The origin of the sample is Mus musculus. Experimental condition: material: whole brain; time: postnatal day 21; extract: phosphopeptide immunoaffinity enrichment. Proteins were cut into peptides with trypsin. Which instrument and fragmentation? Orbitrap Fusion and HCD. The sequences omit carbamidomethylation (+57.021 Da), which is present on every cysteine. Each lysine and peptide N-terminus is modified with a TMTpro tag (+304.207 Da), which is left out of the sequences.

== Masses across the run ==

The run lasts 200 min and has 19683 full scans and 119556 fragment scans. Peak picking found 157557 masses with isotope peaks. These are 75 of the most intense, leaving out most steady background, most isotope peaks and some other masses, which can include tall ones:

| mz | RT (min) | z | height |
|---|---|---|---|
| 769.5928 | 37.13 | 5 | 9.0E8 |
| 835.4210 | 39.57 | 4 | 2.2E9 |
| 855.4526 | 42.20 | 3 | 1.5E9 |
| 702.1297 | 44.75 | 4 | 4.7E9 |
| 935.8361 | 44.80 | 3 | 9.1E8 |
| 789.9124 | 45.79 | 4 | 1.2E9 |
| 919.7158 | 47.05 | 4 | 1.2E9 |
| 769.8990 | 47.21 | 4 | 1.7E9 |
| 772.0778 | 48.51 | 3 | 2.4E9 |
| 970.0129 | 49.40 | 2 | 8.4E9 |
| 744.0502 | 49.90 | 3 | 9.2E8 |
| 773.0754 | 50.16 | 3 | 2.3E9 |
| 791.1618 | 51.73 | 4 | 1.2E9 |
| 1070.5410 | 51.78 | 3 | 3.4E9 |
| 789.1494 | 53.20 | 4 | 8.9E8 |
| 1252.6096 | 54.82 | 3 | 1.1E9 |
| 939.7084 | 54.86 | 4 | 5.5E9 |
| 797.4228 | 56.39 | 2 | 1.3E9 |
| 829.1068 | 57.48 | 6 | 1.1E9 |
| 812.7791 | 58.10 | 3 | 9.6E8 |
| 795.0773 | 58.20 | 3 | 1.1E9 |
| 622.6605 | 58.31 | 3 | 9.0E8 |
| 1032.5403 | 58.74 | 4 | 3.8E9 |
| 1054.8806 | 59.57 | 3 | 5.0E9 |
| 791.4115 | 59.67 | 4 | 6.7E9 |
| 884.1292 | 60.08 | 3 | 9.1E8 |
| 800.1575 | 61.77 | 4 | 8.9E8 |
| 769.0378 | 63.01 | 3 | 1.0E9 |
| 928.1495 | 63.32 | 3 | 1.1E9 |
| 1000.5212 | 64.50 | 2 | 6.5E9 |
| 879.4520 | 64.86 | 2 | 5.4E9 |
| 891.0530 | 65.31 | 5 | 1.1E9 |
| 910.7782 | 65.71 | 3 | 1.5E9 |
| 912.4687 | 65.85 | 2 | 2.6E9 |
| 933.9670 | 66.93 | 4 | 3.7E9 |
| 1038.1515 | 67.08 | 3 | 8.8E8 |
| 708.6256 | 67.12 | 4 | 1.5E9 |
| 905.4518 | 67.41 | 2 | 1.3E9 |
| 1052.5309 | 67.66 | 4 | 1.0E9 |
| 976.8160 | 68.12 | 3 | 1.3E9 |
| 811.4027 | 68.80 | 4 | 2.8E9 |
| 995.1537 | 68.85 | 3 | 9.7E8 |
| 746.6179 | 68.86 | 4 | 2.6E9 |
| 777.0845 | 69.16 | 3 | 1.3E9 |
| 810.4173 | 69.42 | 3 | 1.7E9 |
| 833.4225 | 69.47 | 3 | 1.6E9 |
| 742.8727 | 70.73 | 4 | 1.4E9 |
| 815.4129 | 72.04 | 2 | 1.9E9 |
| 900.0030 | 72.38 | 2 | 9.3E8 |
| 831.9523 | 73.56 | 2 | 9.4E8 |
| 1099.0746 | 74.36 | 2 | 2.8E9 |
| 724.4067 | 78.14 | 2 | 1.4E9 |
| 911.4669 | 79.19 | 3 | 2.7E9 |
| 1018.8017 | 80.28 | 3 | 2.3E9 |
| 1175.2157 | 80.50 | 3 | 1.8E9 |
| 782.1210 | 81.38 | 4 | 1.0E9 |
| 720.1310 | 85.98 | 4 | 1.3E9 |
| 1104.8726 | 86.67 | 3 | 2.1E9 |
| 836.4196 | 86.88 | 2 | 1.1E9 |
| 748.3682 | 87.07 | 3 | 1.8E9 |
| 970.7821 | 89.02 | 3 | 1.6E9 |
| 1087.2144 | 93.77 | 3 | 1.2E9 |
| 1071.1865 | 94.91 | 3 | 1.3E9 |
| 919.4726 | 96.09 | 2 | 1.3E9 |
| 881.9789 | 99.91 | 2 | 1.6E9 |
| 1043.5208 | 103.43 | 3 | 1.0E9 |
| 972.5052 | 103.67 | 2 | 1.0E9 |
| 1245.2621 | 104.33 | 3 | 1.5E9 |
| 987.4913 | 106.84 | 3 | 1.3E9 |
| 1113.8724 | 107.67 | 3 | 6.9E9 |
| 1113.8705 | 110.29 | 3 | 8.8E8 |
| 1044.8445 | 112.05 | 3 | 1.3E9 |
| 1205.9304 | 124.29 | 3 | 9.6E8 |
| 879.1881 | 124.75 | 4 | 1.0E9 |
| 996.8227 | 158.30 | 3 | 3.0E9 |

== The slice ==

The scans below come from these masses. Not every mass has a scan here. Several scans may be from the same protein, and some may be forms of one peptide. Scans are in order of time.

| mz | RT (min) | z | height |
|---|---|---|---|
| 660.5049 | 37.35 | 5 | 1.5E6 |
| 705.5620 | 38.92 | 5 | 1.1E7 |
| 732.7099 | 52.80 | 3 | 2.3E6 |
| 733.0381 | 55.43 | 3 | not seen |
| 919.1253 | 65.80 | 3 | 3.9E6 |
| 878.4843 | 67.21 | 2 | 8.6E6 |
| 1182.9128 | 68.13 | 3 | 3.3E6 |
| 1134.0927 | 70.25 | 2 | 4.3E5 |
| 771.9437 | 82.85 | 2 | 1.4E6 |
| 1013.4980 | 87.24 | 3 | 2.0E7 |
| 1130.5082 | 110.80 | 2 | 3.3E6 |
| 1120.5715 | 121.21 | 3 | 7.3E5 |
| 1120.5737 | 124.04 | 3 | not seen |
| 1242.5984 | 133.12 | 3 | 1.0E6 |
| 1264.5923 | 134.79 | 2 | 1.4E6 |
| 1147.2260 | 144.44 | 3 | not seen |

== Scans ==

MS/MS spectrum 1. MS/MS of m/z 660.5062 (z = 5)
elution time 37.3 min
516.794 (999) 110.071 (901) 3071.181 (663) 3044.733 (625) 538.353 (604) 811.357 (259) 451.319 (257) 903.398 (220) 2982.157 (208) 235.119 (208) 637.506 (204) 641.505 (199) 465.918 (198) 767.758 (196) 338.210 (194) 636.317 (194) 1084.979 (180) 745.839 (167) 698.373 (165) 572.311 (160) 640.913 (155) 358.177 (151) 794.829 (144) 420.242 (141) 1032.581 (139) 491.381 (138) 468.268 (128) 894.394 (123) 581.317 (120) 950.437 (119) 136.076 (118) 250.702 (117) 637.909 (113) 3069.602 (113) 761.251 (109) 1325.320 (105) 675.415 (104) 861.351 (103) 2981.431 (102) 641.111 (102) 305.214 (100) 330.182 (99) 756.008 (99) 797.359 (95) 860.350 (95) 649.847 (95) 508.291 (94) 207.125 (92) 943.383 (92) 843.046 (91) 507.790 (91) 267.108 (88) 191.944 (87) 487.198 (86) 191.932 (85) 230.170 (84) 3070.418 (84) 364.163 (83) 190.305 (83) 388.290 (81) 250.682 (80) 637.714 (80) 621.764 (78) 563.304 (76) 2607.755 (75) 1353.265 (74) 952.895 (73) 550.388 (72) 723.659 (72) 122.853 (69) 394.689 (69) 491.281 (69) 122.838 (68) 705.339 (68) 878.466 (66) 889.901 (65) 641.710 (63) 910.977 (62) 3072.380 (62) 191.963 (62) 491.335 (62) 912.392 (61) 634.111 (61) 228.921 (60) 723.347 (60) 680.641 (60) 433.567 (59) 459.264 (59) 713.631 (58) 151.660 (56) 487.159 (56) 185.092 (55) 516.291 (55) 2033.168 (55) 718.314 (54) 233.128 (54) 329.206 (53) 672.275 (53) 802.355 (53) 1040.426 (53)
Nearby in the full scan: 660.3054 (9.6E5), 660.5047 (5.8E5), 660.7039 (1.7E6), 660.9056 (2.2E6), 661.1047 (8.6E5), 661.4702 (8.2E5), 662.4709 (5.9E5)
Hits:
1. DTDSTGS(+79.97)PDRDGMPSPHEPPYHSK (75%)
2. DTDST(+79.97)GSPDRDGMPSPHEPPYHSK (15%)
3. DTDS(+79.97)TGSPDRDGMPSPHEPPYHSK (5%)
The peaks do not settle the modification site.
Protein: Isoform 3 of SH3-containing GRB2-like protein 3-interacting protein 1 (Sgip1, Q8VD37-3)
Annotated peaks (best match): H immonium = 110.071, Y immonium = 136.076, int(PS) = 185.092, int(PH-CO) = 207.125, int(PH) = 235.119, int(HE) = 267.108, intact tag = 305.214, y3-H2O 2+ = 329.206, y3 2+ = 338.210, int(PPY) = 358.177, int(PHE) = 364.163, b1 = 420.242, y8 3+ = 433.567, y1 = 451.319, y5-H2O 2+ = 459.264, y9 3+ = 465.918, y5 2+ = 468.268, y6-H2O 2+ = 507.790, y6-H2O 2+ isotope = 508.291, y6 2+ = 516.794, y2 = 538.353, y7-H2O 2+ = 572.311, y7 2+ = 581.317, b3 = 636.317, prec-H3PO4 5+ = 640.913, prec-H3PO4 5+ isotope = 641.111, y8 2+ = 649.847, int(PDRDGM) = 672.275, y3 = 675.415, y9 2+ = 698.373, b4-H2O = 705.339, b4 = 723.347, b12-H3PO4 2+ = 745.839, b12 2+ = 794.829, b13-H3PO4 2+ = 811.357, b13 2+ = 860.350, b15-H3PO4 2+ = 903.398, b15-H2O 2+ = 943.383, b7-H3PO4 = 950.437, y6 = 1032.581, b18-H3PO4 2+ = 1084.979

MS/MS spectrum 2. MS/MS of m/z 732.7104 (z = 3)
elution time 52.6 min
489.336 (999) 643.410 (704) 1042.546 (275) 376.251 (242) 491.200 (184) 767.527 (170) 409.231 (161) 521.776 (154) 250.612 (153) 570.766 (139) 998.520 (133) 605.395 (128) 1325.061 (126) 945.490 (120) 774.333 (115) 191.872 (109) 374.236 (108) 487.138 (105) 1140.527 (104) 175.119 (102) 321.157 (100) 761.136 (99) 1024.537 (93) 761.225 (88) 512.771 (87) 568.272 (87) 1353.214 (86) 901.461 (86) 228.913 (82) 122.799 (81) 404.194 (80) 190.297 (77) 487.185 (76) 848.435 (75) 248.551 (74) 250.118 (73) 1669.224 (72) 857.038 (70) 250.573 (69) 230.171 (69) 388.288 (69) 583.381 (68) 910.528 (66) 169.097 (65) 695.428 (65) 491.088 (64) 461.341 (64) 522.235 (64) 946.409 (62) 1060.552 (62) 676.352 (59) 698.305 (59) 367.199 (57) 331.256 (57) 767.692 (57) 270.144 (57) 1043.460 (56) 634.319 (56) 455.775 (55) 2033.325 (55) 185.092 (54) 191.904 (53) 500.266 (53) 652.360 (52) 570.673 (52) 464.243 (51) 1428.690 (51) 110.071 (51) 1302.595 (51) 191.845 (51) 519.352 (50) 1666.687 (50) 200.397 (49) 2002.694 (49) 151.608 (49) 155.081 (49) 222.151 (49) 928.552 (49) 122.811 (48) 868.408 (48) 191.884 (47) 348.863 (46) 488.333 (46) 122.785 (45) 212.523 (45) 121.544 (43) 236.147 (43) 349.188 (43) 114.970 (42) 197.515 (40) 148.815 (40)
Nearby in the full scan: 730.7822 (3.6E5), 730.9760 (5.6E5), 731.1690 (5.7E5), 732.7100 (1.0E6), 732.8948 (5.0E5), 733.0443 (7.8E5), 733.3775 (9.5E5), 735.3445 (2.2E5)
Hits:
1. ALPGPSTQPPATPTS(+79.97)PHR (95%)
Protein: Striated muscle-specific serine/threonine-protein kinase (Speg, Q62407)
Annotated peaks: H immonium = 110.071, int(PG) = 155.081, int(PA) = 169.097, y1 = 175.119, int(PS) = 185.092, int(PAT) = 270.144, int(PPAT) = 367.199, b1 = 376.251, y3 = 409.231, a2 = 461.341, b2 = 489.336, y10-H3PO4 2+ = 521.776, y9 2+ = 522.235, int(PGPSTQ) = 568.272, y10 2+ = 570.766, b4 = 643.410, y6-H3PO4 = 676.352, y6 = 774.333, y8-H3PO4 = 848.435, b7-H2O = 910.528, b7 = 928.552, y9-H3PO4 = 945.490, y8 = 946.409, y10-H3PO4 = 1042.546, y9 = 1043.460, y10 = 1140.527

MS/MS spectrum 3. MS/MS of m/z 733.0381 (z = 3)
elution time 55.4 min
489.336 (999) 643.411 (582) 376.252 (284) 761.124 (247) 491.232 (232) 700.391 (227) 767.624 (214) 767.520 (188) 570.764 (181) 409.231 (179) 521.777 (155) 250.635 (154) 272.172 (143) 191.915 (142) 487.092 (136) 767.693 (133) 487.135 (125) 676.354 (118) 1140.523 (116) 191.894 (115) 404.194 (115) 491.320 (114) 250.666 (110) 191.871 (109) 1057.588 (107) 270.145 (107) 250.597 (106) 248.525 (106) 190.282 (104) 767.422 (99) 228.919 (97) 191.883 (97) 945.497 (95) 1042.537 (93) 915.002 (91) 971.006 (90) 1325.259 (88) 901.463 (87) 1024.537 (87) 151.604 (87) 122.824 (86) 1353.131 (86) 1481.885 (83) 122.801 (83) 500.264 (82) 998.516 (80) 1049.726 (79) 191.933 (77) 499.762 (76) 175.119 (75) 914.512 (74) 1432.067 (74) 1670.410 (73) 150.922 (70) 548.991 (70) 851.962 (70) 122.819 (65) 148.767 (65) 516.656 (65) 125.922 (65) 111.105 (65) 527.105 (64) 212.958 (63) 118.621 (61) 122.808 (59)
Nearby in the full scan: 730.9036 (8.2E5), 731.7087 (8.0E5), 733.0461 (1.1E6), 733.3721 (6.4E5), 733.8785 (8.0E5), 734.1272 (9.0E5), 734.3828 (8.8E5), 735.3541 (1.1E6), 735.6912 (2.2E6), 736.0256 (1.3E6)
Hits:
1. ALPGPSTQPPATPTS(+79.97)PHR as its M+1 isotope (45%)
2. ALPGPSTQ(+0.98)PPAT(+79.97)PTSPHR (35%)
3. ALPGPSTQPPAT(+79.97)PTSPHR as its M+1 isotope (5%)
4. something unlisted (15%)
Protein: Striated muscle-specific serine/threonine-protein kinase (Speg, Q62407)
Annotated peaks (best match): y1 = 175.119, int(PAT) = 270.145, b1 = 376.252, y3 = 409.231, b2 = 489.336, y10-H3PO4 2+ = 521.777, y10 2+ = 570.764, b4 = 643.411, y6-H3PO4 = 676.354, y9-H3PO4 = 945.497, y10-H3PO4 = 1042.537, y10 = 1140.523

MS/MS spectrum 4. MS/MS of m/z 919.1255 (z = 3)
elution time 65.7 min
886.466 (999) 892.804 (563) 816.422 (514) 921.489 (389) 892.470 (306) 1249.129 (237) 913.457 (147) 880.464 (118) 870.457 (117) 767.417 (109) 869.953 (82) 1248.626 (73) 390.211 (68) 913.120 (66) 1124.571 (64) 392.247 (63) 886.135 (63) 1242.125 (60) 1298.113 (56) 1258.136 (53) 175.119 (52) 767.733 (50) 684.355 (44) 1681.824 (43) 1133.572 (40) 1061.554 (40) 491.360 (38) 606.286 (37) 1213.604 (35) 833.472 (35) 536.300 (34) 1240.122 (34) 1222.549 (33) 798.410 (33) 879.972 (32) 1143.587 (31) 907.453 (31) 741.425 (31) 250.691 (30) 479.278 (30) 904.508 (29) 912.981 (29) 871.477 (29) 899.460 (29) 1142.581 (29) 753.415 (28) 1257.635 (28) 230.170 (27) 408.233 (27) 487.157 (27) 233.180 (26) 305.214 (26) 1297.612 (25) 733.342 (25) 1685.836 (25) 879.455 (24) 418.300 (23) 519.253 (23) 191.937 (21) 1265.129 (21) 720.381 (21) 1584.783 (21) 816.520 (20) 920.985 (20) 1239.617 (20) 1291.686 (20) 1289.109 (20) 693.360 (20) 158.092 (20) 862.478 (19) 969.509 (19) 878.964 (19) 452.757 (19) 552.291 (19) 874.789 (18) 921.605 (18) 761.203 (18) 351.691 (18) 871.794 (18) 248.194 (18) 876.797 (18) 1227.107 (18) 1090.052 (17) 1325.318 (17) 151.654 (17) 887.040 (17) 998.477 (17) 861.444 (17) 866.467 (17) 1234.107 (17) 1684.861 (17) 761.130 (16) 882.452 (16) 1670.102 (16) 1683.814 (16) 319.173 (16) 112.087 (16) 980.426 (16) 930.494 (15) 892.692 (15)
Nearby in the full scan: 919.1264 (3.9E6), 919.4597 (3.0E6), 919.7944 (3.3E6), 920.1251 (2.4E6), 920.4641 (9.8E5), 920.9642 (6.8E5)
Hits:
1. SSGPSLAGTVESRPQT(+79.97)PLSEASGR (99%)
Protein: Striated muscle-specific serine/threonine-protein kinase (Speg, Q62407)
Annotated peaks: R-NH3 immonium = 112.087, y1-NH3 = 158.092, y1 = 175.119, intact tag = 305.214, y3 = 319.173, y4 = 390.211, b1 = 392.247, b2 = 479.278, y5 = 519.253, b3 = 536.300, y6 = 606.286, y13-H3PO4 2+ = 684.355, b5 = 720.381, y13 2+ = 733.342, b13 2+ = 767.417, y8-H2O = 798.410, y8 = 816.422, b6 = 833.472, b15 2+ = 879.972, prec-H3PO4 3+ = 886.466, y9-H3PO4 = 899.460, b7 = 904.508, prec-H2O 3+ = 913.120, prec-NH3 3+ = 913.457, b16-H3PO4 2+ = 921.489, y19-H3PO4 2+ = 969.509, y21-H3PO4 2+ = 1061.554, y22-H3PO4 2+ = 1090.052, y11-H3PO4 = 1124.571, y23-H3PO4 2+ = 1133.572, y11 = 1222.549

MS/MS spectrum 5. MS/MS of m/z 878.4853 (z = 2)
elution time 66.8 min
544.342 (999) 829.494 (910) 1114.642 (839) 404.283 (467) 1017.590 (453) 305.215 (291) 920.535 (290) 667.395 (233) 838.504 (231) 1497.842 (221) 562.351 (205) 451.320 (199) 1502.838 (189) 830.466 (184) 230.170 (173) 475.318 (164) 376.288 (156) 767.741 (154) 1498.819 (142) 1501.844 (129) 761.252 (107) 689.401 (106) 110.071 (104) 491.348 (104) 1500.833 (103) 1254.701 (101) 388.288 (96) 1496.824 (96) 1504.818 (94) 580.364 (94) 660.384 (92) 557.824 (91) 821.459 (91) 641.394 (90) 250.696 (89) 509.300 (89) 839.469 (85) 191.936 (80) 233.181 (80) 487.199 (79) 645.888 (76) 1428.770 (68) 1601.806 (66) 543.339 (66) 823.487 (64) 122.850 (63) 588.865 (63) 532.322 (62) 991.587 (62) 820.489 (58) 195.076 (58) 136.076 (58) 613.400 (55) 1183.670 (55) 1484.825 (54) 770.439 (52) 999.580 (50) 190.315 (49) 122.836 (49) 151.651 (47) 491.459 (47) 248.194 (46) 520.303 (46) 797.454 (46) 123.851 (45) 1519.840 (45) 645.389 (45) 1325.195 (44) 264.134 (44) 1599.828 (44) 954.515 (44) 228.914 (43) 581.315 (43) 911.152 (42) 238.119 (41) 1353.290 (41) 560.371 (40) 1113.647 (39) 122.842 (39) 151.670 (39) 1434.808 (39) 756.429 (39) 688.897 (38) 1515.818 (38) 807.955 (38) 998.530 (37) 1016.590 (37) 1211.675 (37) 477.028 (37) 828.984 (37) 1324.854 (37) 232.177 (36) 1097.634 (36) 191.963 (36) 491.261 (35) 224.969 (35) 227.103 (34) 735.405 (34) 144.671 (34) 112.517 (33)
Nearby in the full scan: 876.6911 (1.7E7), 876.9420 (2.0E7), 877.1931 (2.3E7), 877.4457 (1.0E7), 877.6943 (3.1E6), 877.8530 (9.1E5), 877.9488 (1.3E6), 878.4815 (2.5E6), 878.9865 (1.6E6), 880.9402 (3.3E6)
Hits:
1. VAS(+79.97)PPPGVSEK (99%)
Protein: Striated muscle-specific serine/threonine-protein kinase (Speg, Q62407)
Annotated peaks: intact tag = 305.215, a1 = 376.288, b1 = 404.283, y1 = 451.320, b2 = 475.318, y7 2+ = 509.300, b3-H3PO4 = 544.342, y8 2+ = 557.824, y2-H2O = 562.351, y2 = 580.364, b4-H3PO4 = 641.394, y3 = 667.395, y5 = 823.487, prec-H3PO4 2+ = 829.494, y6 = 920.535, b8-H3PO4 = 991.587, y7-H2O = 999.580, y7 = 1017.590, y8 = 1114.642, y9-H3PO4 = 1183.670, y10-H3PO4 = 1254.701

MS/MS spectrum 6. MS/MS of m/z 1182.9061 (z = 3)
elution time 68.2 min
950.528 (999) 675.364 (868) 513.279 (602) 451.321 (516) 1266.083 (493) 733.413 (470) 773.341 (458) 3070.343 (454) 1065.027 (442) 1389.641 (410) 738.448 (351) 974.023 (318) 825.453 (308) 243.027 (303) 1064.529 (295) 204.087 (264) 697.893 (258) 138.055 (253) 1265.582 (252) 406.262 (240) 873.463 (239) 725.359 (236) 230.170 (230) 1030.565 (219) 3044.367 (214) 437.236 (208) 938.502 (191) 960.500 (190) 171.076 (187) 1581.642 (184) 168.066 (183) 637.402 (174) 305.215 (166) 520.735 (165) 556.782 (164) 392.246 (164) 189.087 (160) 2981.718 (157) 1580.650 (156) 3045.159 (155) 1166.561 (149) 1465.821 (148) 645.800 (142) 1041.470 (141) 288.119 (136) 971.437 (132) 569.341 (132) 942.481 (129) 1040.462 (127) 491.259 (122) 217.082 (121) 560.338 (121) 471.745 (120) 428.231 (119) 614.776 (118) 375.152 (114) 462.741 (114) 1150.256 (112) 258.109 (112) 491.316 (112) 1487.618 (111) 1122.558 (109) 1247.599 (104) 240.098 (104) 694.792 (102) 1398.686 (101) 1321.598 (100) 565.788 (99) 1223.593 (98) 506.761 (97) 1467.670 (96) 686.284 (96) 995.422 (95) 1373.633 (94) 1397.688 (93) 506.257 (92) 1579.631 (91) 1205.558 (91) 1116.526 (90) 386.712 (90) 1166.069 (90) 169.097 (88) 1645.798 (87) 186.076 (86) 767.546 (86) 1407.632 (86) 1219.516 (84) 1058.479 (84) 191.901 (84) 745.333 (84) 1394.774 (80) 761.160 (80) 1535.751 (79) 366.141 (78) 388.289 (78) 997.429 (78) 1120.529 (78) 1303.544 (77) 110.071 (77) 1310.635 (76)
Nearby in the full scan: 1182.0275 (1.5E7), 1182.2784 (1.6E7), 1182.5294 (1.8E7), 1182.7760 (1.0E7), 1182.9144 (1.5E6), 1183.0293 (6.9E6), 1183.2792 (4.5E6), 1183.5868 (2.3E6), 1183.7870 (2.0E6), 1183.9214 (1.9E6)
Hits:
1. TPSKDQEAPSPEALPSPGQES(+79.97)PDGPSPR (90%)
Protein: Striated muscle-specific serine/threonine-protein kinase (Speg, Q62407)
Annotated peaks: intact tag = 305.215, b1 = 406.262, y5 = 513.279, b5-H2O 2+ = 560.338, b5 2+ = 569.341, b7 2+ = 697.893, y7 = 725.359, b8 2+ = 733.413, b10 2+ = 825.453, b12 2+ = 938.502, b13 2+ = 974.023, b14 2+ = 1030.565, y20 2+ = 1041.470, prec-H3PO4 3+ = 1150.256, y12-H3PO4 = 1205.558, y12 = 1303.544, y14-H3PO4 = 1389.641, b7 = 1394.774, b8 = 1465.821, y14 = 1487.618

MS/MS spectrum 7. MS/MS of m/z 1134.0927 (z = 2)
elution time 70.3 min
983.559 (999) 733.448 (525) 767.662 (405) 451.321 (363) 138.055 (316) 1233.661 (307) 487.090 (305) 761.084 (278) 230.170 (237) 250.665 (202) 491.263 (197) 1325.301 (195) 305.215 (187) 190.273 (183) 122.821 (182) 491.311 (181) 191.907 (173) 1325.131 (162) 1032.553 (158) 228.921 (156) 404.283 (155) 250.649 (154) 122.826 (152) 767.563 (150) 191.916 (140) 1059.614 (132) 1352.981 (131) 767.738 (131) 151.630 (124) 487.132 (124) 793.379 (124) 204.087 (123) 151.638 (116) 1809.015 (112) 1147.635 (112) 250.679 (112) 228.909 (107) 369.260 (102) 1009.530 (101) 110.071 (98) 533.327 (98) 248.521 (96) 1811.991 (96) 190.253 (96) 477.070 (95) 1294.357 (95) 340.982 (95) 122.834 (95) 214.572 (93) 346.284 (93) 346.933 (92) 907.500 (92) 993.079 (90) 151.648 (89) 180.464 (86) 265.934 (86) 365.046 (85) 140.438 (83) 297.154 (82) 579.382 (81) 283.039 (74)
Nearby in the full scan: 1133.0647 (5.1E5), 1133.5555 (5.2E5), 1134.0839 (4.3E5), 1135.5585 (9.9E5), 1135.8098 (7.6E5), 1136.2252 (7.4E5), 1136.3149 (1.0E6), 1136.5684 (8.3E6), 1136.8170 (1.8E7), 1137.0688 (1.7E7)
Hits: no peptide assigned

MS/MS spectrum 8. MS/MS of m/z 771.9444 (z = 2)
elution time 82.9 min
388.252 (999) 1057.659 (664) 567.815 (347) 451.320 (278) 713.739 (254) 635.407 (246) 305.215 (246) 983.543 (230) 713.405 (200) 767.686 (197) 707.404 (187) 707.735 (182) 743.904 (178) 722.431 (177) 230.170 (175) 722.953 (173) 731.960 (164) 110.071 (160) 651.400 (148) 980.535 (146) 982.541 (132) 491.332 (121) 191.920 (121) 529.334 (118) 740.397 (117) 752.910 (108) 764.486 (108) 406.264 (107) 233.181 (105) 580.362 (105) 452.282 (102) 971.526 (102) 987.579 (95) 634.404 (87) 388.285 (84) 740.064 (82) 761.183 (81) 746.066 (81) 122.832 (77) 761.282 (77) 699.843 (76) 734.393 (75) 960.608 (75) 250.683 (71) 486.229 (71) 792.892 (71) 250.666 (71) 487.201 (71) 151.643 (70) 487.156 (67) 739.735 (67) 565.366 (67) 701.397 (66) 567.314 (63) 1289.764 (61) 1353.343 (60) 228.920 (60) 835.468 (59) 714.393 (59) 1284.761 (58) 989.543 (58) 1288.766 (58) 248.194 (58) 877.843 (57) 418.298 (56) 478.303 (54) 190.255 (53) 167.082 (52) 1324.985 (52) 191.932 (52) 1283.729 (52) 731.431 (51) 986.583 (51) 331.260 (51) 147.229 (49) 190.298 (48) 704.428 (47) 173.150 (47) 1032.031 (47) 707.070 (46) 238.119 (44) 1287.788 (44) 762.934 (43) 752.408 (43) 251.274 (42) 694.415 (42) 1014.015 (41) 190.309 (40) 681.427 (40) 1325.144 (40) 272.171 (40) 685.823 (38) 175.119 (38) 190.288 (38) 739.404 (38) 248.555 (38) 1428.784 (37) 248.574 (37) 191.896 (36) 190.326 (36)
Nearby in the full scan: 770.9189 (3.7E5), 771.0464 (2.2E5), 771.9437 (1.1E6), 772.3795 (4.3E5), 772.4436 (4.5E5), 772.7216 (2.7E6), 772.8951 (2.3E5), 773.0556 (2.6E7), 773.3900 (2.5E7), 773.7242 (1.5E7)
Hits:
1. T(+79.97)PPVLAEK (99%)
Protein: Striated muscle-specific serine/threonine-protein kinase (Speg, Q62407)
Annotated peaks: intact tag = 305.215, y1 = 451.320, b1 = 486.229, y7 2+ = 529.334, y2 = 580.362, y3 = 651.400, b4-H3PO4 = 681.427, prec-H3PO4 2+ = 722.953, prec-H2O 2+ = 762.934, y4 = 764.486, y6 = 960.608, y7 = 1057.659

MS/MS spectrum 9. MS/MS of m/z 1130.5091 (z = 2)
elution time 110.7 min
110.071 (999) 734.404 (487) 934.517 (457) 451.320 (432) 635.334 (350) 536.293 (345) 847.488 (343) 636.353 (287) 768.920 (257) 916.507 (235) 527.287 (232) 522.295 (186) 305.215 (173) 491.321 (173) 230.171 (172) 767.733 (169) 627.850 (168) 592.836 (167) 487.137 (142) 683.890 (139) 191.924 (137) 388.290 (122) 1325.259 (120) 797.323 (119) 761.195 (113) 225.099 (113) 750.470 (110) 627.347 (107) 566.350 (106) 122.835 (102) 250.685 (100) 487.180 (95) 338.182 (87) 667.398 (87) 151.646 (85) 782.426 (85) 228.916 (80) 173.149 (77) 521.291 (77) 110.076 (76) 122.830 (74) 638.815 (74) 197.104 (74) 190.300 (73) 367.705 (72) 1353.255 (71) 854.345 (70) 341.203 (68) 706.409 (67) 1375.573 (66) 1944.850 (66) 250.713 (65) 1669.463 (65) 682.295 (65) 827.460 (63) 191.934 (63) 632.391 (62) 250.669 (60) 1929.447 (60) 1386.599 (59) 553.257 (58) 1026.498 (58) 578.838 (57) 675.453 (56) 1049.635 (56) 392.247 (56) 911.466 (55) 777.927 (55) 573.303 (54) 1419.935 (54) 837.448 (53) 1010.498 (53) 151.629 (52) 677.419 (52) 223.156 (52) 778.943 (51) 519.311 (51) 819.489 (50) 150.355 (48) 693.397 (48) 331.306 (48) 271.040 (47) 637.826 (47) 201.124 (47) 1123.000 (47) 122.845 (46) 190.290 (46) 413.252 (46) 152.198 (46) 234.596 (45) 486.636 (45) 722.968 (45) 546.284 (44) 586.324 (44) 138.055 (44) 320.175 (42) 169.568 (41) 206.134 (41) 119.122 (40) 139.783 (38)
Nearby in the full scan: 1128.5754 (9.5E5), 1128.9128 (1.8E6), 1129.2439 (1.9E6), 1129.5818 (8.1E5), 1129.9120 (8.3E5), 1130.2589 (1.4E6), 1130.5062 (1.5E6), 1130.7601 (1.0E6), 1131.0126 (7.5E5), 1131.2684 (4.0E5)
Hits:
1. SEGGAAWGT(+79.97)PEASQEELR as its M+1 isotope (20%)
2. SEGGAAWGT(+79.97)PEASQ(+0.98)EELR (10%)
3. something unlisted (70%)
Deamidation and a 13C precursor both add about 1 Da.
Protein: Striated muscle-specific serine/threonine-protein kinase (Speg, Q62407), if the peptide is right
Annotated peaks (best match): intact tag = 305.215, b1 = 392.247, b2 = 521.291, b2 isotope = 522.295, y4 = 546.284, b4 = 635.334

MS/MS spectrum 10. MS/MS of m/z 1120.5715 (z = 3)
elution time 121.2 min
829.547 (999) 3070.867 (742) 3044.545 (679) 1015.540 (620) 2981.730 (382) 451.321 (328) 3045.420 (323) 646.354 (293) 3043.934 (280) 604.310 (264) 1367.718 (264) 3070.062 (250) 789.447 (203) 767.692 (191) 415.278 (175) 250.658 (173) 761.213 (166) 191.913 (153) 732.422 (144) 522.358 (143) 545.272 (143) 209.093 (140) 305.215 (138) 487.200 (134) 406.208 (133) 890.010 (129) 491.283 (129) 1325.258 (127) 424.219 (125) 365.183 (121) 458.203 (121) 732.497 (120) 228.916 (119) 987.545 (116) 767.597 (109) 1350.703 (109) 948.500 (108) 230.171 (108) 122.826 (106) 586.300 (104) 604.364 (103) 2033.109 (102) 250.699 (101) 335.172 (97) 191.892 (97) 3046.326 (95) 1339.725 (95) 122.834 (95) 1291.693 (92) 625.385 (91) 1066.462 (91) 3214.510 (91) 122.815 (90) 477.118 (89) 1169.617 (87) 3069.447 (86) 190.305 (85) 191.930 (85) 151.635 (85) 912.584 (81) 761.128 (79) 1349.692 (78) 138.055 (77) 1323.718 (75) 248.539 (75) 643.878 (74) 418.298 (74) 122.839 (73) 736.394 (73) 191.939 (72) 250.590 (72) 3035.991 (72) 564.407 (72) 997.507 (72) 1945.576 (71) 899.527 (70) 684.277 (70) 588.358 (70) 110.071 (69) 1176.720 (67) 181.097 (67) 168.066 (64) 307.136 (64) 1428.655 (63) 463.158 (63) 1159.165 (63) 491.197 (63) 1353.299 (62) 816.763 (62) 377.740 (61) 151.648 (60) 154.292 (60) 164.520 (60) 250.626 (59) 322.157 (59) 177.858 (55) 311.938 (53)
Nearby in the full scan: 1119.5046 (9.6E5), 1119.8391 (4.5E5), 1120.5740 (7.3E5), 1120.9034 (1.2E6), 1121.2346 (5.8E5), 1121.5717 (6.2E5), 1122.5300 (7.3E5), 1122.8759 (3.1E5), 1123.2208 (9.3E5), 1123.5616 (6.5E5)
Hits:
1. LGEQGPEPGPTPPQTPT(+79.97)PPST(+79.97)PPLAK (75%)
2. LGEQGPEPGPTPPQT(+79.97)PTPPST(+79.97)PPLAK (15%)
3. LGEQGPEPGPTPPQTPT(+79.97)PPS(+79.97)TPPLAK (5%)
The peaks do not settle the modification site.
Protein: Rho GTPase-activating protein 17 (Arhgap17, Q3UIA2)
Annotated peaks (best match): intact tag = 305.215, y5 2+ = 415.278, b1 = 418.298, int(TPPQ) = 424.219, y1 = 451.321, int(T(+79.97)PPS) = 463.158, y2 = 522.358, b3 = 604.364, y9 2+ = 646.354, b4 = 732.422, y4 = 732.497, y11-H3PO4 2+ = 736.394, b5 = 789.447, y5 = 829.547, y6-H3PO4 = 912.584, a7 = 987.545, b7 = 1015.540, b9 = 1169.617, y9 = 1291.693, a11 = 1339.725, b11 = 1367.718

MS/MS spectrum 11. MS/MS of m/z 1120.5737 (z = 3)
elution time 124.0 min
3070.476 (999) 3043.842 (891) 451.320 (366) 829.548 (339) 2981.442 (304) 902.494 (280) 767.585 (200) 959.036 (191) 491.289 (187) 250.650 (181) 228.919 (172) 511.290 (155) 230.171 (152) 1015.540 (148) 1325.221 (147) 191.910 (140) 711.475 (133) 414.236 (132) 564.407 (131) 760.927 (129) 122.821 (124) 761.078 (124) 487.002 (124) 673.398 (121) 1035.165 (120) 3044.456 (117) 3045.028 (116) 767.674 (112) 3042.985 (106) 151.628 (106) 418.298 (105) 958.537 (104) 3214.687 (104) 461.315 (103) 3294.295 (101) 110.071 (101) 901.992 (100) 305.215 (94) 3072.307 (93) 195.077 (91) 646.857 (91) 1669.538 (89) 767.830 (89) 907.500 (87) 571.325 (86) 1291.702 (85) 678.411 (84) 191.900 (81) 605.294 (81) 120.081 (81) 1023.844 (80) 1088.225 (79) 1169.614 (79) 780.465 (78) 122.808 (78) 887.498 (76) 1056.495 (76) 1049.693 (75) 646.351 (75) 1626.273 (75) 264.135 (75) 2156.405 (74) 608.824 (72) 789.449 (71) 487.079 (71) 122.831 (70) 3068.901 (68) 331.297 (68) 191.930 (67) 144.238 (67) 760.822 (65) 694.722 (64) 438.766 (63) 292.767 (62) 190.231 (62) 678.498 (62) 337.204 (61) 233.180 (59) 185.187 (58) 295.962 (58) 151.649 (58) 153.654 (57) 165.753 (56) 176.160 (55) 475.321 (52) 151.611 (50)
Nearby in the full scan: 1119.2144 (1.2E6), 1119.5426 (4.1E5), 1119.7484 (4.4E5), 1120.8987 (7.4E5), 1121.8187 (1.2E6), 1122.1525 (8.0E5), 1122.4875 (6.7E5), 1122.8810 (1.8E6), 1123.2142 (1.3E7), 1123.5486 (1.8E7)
Hits:
1. LGEQGPEPGPTPPQTPT(+79.97)PPST(+79.97)PPLAK (25%)
2. LGEQGPEPGPTPPQT(+79.97)PTPPST(+79.97)PPLAK (20%)
3. LGEQGPEPGPT(+79.97)PPQTPTPPST(+79.97)PPLAK (20%)
4. LGEQGPEPGPTPPQTPT(+79.97)PPS(+79.97)TPPLAK (10%)
5. something unlisted (25%)
The peaks do not settle the modification site.
Protein: Rho GTPase-activating protein 17 (Arhgap17, Q3UIA2), if the peptide is right
Annotated peaks (best match): intact tag = 305.215, b1 = 418.298, y1 = 451.320, b2 = 475.321, y9 2+ = 646.351, y9 2+ isotope = 646.857, b5 = 789.449, y5 = 829.548, b7 = 1015.540, b9 = 1169.614, y9 = 1291.702

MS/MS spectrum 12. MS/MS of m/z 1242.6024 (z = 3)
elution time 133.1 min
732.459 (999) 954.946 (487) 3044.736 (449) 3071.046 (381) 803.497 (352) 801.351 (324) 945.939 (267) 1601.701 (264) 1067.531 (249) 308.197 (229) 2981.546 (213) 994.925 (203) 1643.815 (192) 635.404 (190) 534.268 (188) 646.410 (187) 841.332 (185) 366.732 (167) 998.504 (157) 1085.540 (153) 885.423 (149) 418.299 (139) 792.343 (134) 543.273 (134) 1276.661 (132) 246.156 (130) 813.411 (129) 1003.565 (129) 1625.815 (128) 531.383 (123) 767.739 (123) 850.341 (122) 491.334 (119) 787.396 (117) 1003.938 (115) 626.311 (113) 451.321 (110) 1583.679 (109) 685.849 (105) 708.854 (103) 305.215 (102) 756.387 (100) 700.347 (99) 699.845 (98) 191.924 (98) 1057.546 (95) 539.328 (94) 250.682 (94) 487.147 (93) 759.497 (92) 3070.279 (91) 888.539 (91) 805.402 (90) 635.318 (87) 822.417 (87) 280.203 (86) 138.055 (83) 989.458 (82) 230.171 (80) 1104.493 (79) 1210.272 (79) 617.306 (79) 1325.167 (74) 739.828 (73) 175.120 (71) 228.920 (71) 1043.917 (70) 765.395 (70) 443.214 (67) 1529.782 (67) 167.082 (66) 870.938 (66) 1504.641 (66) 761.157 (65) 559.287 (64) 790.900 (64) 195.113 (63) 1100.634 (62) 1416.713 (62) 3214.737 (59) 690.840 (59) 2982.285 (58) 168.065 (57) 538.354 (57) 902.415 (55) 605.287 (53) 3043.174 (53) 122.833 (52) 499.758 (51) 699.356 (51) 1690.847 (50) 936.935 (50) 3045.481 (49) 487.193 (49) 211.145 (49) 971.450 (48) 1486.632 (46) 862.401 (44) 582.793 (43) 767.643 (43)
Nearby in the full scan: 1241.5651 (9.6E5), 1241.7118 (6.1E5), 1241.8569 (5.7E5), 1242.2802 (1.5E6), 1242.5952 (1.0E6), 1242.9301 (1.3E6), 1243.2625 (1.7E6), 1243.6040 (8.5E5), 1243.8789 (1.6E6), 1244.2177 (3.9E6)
Hits: no reliable match

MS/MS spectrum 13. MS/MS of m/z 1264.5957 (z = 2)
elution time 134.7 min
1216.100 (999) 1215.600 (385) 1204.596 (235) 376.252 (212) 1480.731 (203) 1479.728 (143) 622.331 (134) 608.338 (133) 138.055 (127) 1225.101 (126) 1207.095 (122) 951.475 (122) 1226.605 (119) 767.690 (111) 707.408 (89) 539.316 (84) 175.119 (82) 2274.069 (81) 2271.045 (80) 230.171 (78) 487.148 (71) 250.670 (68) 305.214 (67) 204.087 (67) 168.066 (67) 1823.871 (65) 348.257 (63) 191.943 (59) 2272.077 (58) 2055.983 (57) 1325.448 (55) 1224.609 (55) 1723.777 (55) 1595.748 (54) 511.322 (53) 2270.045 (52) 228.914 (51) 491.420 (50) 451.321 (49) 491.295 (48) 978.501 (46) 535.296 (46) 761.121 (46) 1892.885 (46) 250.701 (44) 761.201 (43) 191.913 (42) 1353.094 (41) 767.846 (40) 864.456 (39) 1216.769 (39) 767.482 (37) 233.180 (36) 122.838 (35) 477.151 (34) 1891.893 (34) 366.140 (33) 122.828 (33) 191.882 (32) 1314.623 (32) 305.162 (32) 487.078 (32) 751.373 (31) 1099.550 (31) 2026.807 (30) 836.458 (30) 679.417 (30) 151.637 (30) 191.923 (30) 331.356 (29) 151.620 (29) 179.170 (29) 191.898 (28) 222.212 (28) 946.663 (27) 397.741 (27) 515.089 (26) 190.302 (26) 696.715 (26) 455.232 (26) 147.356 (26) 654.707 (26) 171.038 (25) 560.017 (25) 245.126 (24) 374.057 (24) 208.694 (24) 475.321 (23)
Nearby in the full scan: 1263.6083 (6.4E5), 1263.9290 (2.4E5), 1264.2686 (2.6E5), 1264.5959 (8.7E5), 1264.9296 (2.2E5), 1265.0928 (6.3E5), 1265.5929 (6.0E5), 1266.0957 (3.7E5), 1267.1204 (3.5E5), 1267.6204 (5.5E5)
Hits:
1. AYS(+79.97)VEDFQPENLESGGVFR (99%)
Protein: Somatostatin receptor type 1 (Sstr1, P30873)
Annotated peaks: y1 = 175.119, y2-NH3 = 305.162, intact tag = 305.214, a1 = 348.257, b1 = 376.252, a2 = 511.322, y5 = 535.296, b2 = 539.316, b3-H3PO4 = 608.338, y6 = 622.331, b4-H3PO4 = 707.408, y7 = 751.373, y8 = 864.456, b6-H3PO4 = 951.475, y9 = 978.501, y11 = 1204.596, prec-H3PO4 2+ = 1215.600, prec-H3PO4 2+ isotope = 1216.100, b8-H3PO4 = 1226.605, y13 = 1479.728, y13 isotope = 1480.731, y15 = 1723.777, y17-H3PO4 = 1891.893, y17-H3PO4 isotope = 1892.885

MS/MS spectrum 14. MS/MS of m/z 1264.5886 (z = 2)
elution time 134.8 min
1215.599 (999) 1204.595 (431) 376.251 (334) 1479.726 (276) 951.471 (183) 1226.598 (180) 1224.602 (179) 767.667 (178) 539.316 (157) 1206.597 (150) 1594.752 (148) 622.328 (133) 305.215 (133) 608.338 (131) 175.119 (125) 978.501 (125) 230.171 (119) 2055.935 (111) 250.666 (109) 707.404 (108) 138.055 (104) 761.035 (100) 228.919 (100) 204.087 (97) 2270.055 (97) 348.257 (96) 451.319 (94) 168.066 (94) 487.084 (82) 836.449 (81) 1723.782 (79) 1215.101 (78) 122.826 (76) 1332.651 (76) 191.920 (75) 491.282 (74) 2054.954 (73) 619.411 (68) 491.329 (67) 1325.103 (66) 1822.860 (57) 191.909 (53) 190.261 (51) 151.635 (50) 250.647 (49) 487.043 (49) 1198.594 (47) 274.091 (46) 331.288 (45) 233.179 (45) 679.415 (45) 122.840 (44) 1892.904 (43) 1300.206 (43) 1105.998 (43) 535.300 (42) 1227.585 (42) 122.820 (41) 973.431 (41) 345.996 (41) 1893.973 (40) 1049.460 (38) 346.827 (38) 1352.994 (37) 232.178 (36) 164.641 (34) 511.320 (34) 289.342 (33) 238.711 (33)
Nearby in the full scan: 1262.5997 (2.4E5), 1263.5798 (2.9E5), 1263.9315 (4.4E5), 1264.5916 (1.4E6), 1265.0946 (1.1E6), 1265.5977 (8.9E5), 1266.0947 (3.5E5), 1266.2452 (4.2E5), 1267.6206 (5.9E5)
Same precursor as scan 13 and at about the same time. The peaks in common include that scan's b2, y1, y5, y6, y9, y11, y13 and y15.
Hits:
1. AYS(+79.97)VEDFQPENLESGGVFR (99%)
Protein: Somatostatin receptor type 1 (Sstr1, P30873)
Annotated peaks: y1 = 175.119, intact tag = 305.215, a1 = 348.257, b1 = 376.251, a2 = 511.320, y5 = 535.300, b2 = 539.316, b3-H3PO4 = 608.338, y6 = 622.328, b4-H3PO4 = 707.404, b5-H3PO4 = 836.449, b6-H3PO4 = 951.471, y9 = 978.501, b6 = 1049.460, y11 = 1204.595, prec-H3PO4 2+ = 1215.599, b8-H3PO4 = 1226.598, y12 = 1332.651, y13 = 1479.726, y14 = 1594.752, y15 = 1723.782, y16 = 1822.860, y18-H3PO4 = 2054.954

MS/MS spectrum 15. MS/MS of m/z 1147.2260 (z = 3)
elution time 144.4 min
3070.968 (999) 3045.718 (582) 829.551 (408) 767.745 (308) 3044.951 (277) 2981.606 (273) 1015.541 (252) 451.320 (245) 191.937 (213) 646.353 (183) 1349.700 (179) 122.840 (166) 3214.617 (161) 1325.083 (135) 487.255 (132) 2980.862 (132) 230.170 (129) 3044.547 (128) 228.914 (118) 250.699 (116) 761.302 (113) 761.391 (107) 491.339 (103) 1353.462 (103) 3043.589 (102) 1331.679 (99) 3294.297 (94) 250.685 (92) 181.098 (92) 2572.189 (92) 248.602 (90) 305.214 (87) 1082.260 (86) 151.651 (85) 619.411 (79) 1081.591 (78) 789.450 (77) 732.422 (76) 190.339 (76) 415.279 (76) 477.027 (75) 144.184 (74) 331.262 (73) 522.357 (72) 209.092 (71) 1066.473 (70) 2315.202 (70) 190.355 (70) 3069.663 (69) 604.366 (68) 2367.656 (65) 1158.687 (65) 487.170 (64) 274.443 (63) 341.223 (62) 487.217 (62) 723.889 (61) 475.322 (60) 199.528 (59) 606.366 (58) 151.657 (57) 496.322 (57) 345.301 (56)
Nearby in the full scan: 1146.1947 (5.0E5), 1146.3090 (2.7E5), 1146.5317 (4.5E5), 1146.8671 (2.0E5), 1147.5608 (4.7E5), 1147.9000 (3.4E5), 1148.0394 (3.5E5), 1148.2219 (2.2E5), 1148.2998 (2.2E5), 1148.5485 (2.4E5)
Hits:
1. LGEQGPEPGPT(+79.97)PPQT(+79.97)PTPPST(+79.97)PPLAK (30%)
2. LGEQGPEPGPT(+79.97)PPQTPT(+79.97)PPST(+79.97)PPLAK (25%)
3. LGEQGPEPGPT(+79.97)PPQT(+79.97)PTPPS(+79.97)TPPLAK (10%)
4. LGEQGPEPGPT(+79.97)PPQTPT(+79.97)PPS(+79.97)TPPLAK (10%)
5. something unlisted (25%)
The peaks do not settle the modification site.
Protein: Rho GTPase-activating protein 17 (Arhgap17, Q3UIA2), if the peptide is right
Annotated peaks (best match): intact tag = 305.214, y5 2+ = 415.279, y1 = 451.320, b2 = 475.322, y2 = 522.357, b3 = 604.366, y9 2+ = 646.353, b4 = 732.422, b5 = 789.450, y5 = 829.551, b7 = 1015.541, b11-H3PO4 = 1349.700

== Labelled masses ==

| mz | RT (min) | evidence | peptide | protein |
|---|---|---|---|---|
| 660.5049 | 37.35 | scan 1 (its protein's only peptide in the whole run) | DTDSTGS(+79.97)PDRDGMPSPHEPPYHSK (site uncertain) | Sgip1 (rests on one peptide) |
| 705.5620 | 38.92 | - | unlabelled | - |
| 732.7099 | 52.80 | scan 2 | ALPGPSTQPPATPTS(+79.97)PHR | Speg |
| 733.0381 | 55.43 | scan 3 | ALPGPSTQPPATPTS(+79.97)PHR as its M+1 isotope (modification uncertain) | Speg |
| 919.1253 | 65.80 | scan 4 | SSGPSLAGTVESRPQT(+79.97)PLSEASGR | Speg |
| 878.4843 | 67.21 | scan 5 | VAS(+79.97)PPPGVSEK | Speg |
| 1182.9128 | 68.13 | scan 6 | TPSKDQEAPSPEALPSPGQES(+79.97)PDGPSPR | Speg |
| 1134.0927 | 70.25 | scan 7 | unlabelled | - |
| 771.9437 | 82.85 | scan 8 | T(+79.97)PPVLAEK | Speg |
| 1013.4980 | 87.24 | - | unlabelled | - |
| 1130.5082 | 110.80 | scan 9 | SEGGAAWGT(+79.97)PEASQEELR as its M+1 isotope (only a guess) | Speg, if the peptide is right |
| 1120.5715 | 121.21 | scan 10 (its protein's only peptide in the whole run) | LGEQGPEPGPTPPQTPT(+79.97)PPST(+79.97)PPLAK (site uncertain) | Arhgap17 (rests on one peptide) |
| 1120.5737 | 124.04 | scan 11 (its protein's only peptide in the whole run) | LGEQGPEPGPTPPQTPT(+79.97)PPST(+79.97)PPLAK (only a guess) | Arhgap17, if the peptide is right (rests on one peptide) |
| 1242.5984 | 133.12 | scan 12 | unlabelled | - |
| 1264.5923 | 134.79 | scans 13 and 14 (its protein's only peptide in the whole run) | AYS(+79.97)VEDFQPENLESGGVFR | Sstr1 (rests on one peptide) |
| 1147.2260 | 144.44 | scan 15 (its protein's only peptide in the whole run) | LGEQGPEPGPT(+79.97)PPQT(+79.97)PTPPST(+79.97)PPLAK (only a guess) | Arhgap17, if the peptide is right (rests on one peptide) |

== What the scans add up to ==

- Scans 2, 3, 4, 5, 6 and 8: 5 peptides of Striated muscle-specific serine/threonine-protein kinase (Speg, Q62407). These scans cover residues 323-340, 364-387, 1984-2011, 2286-2296 and 2303-2310 of its 3262 residues. Scan 9 may belong here too.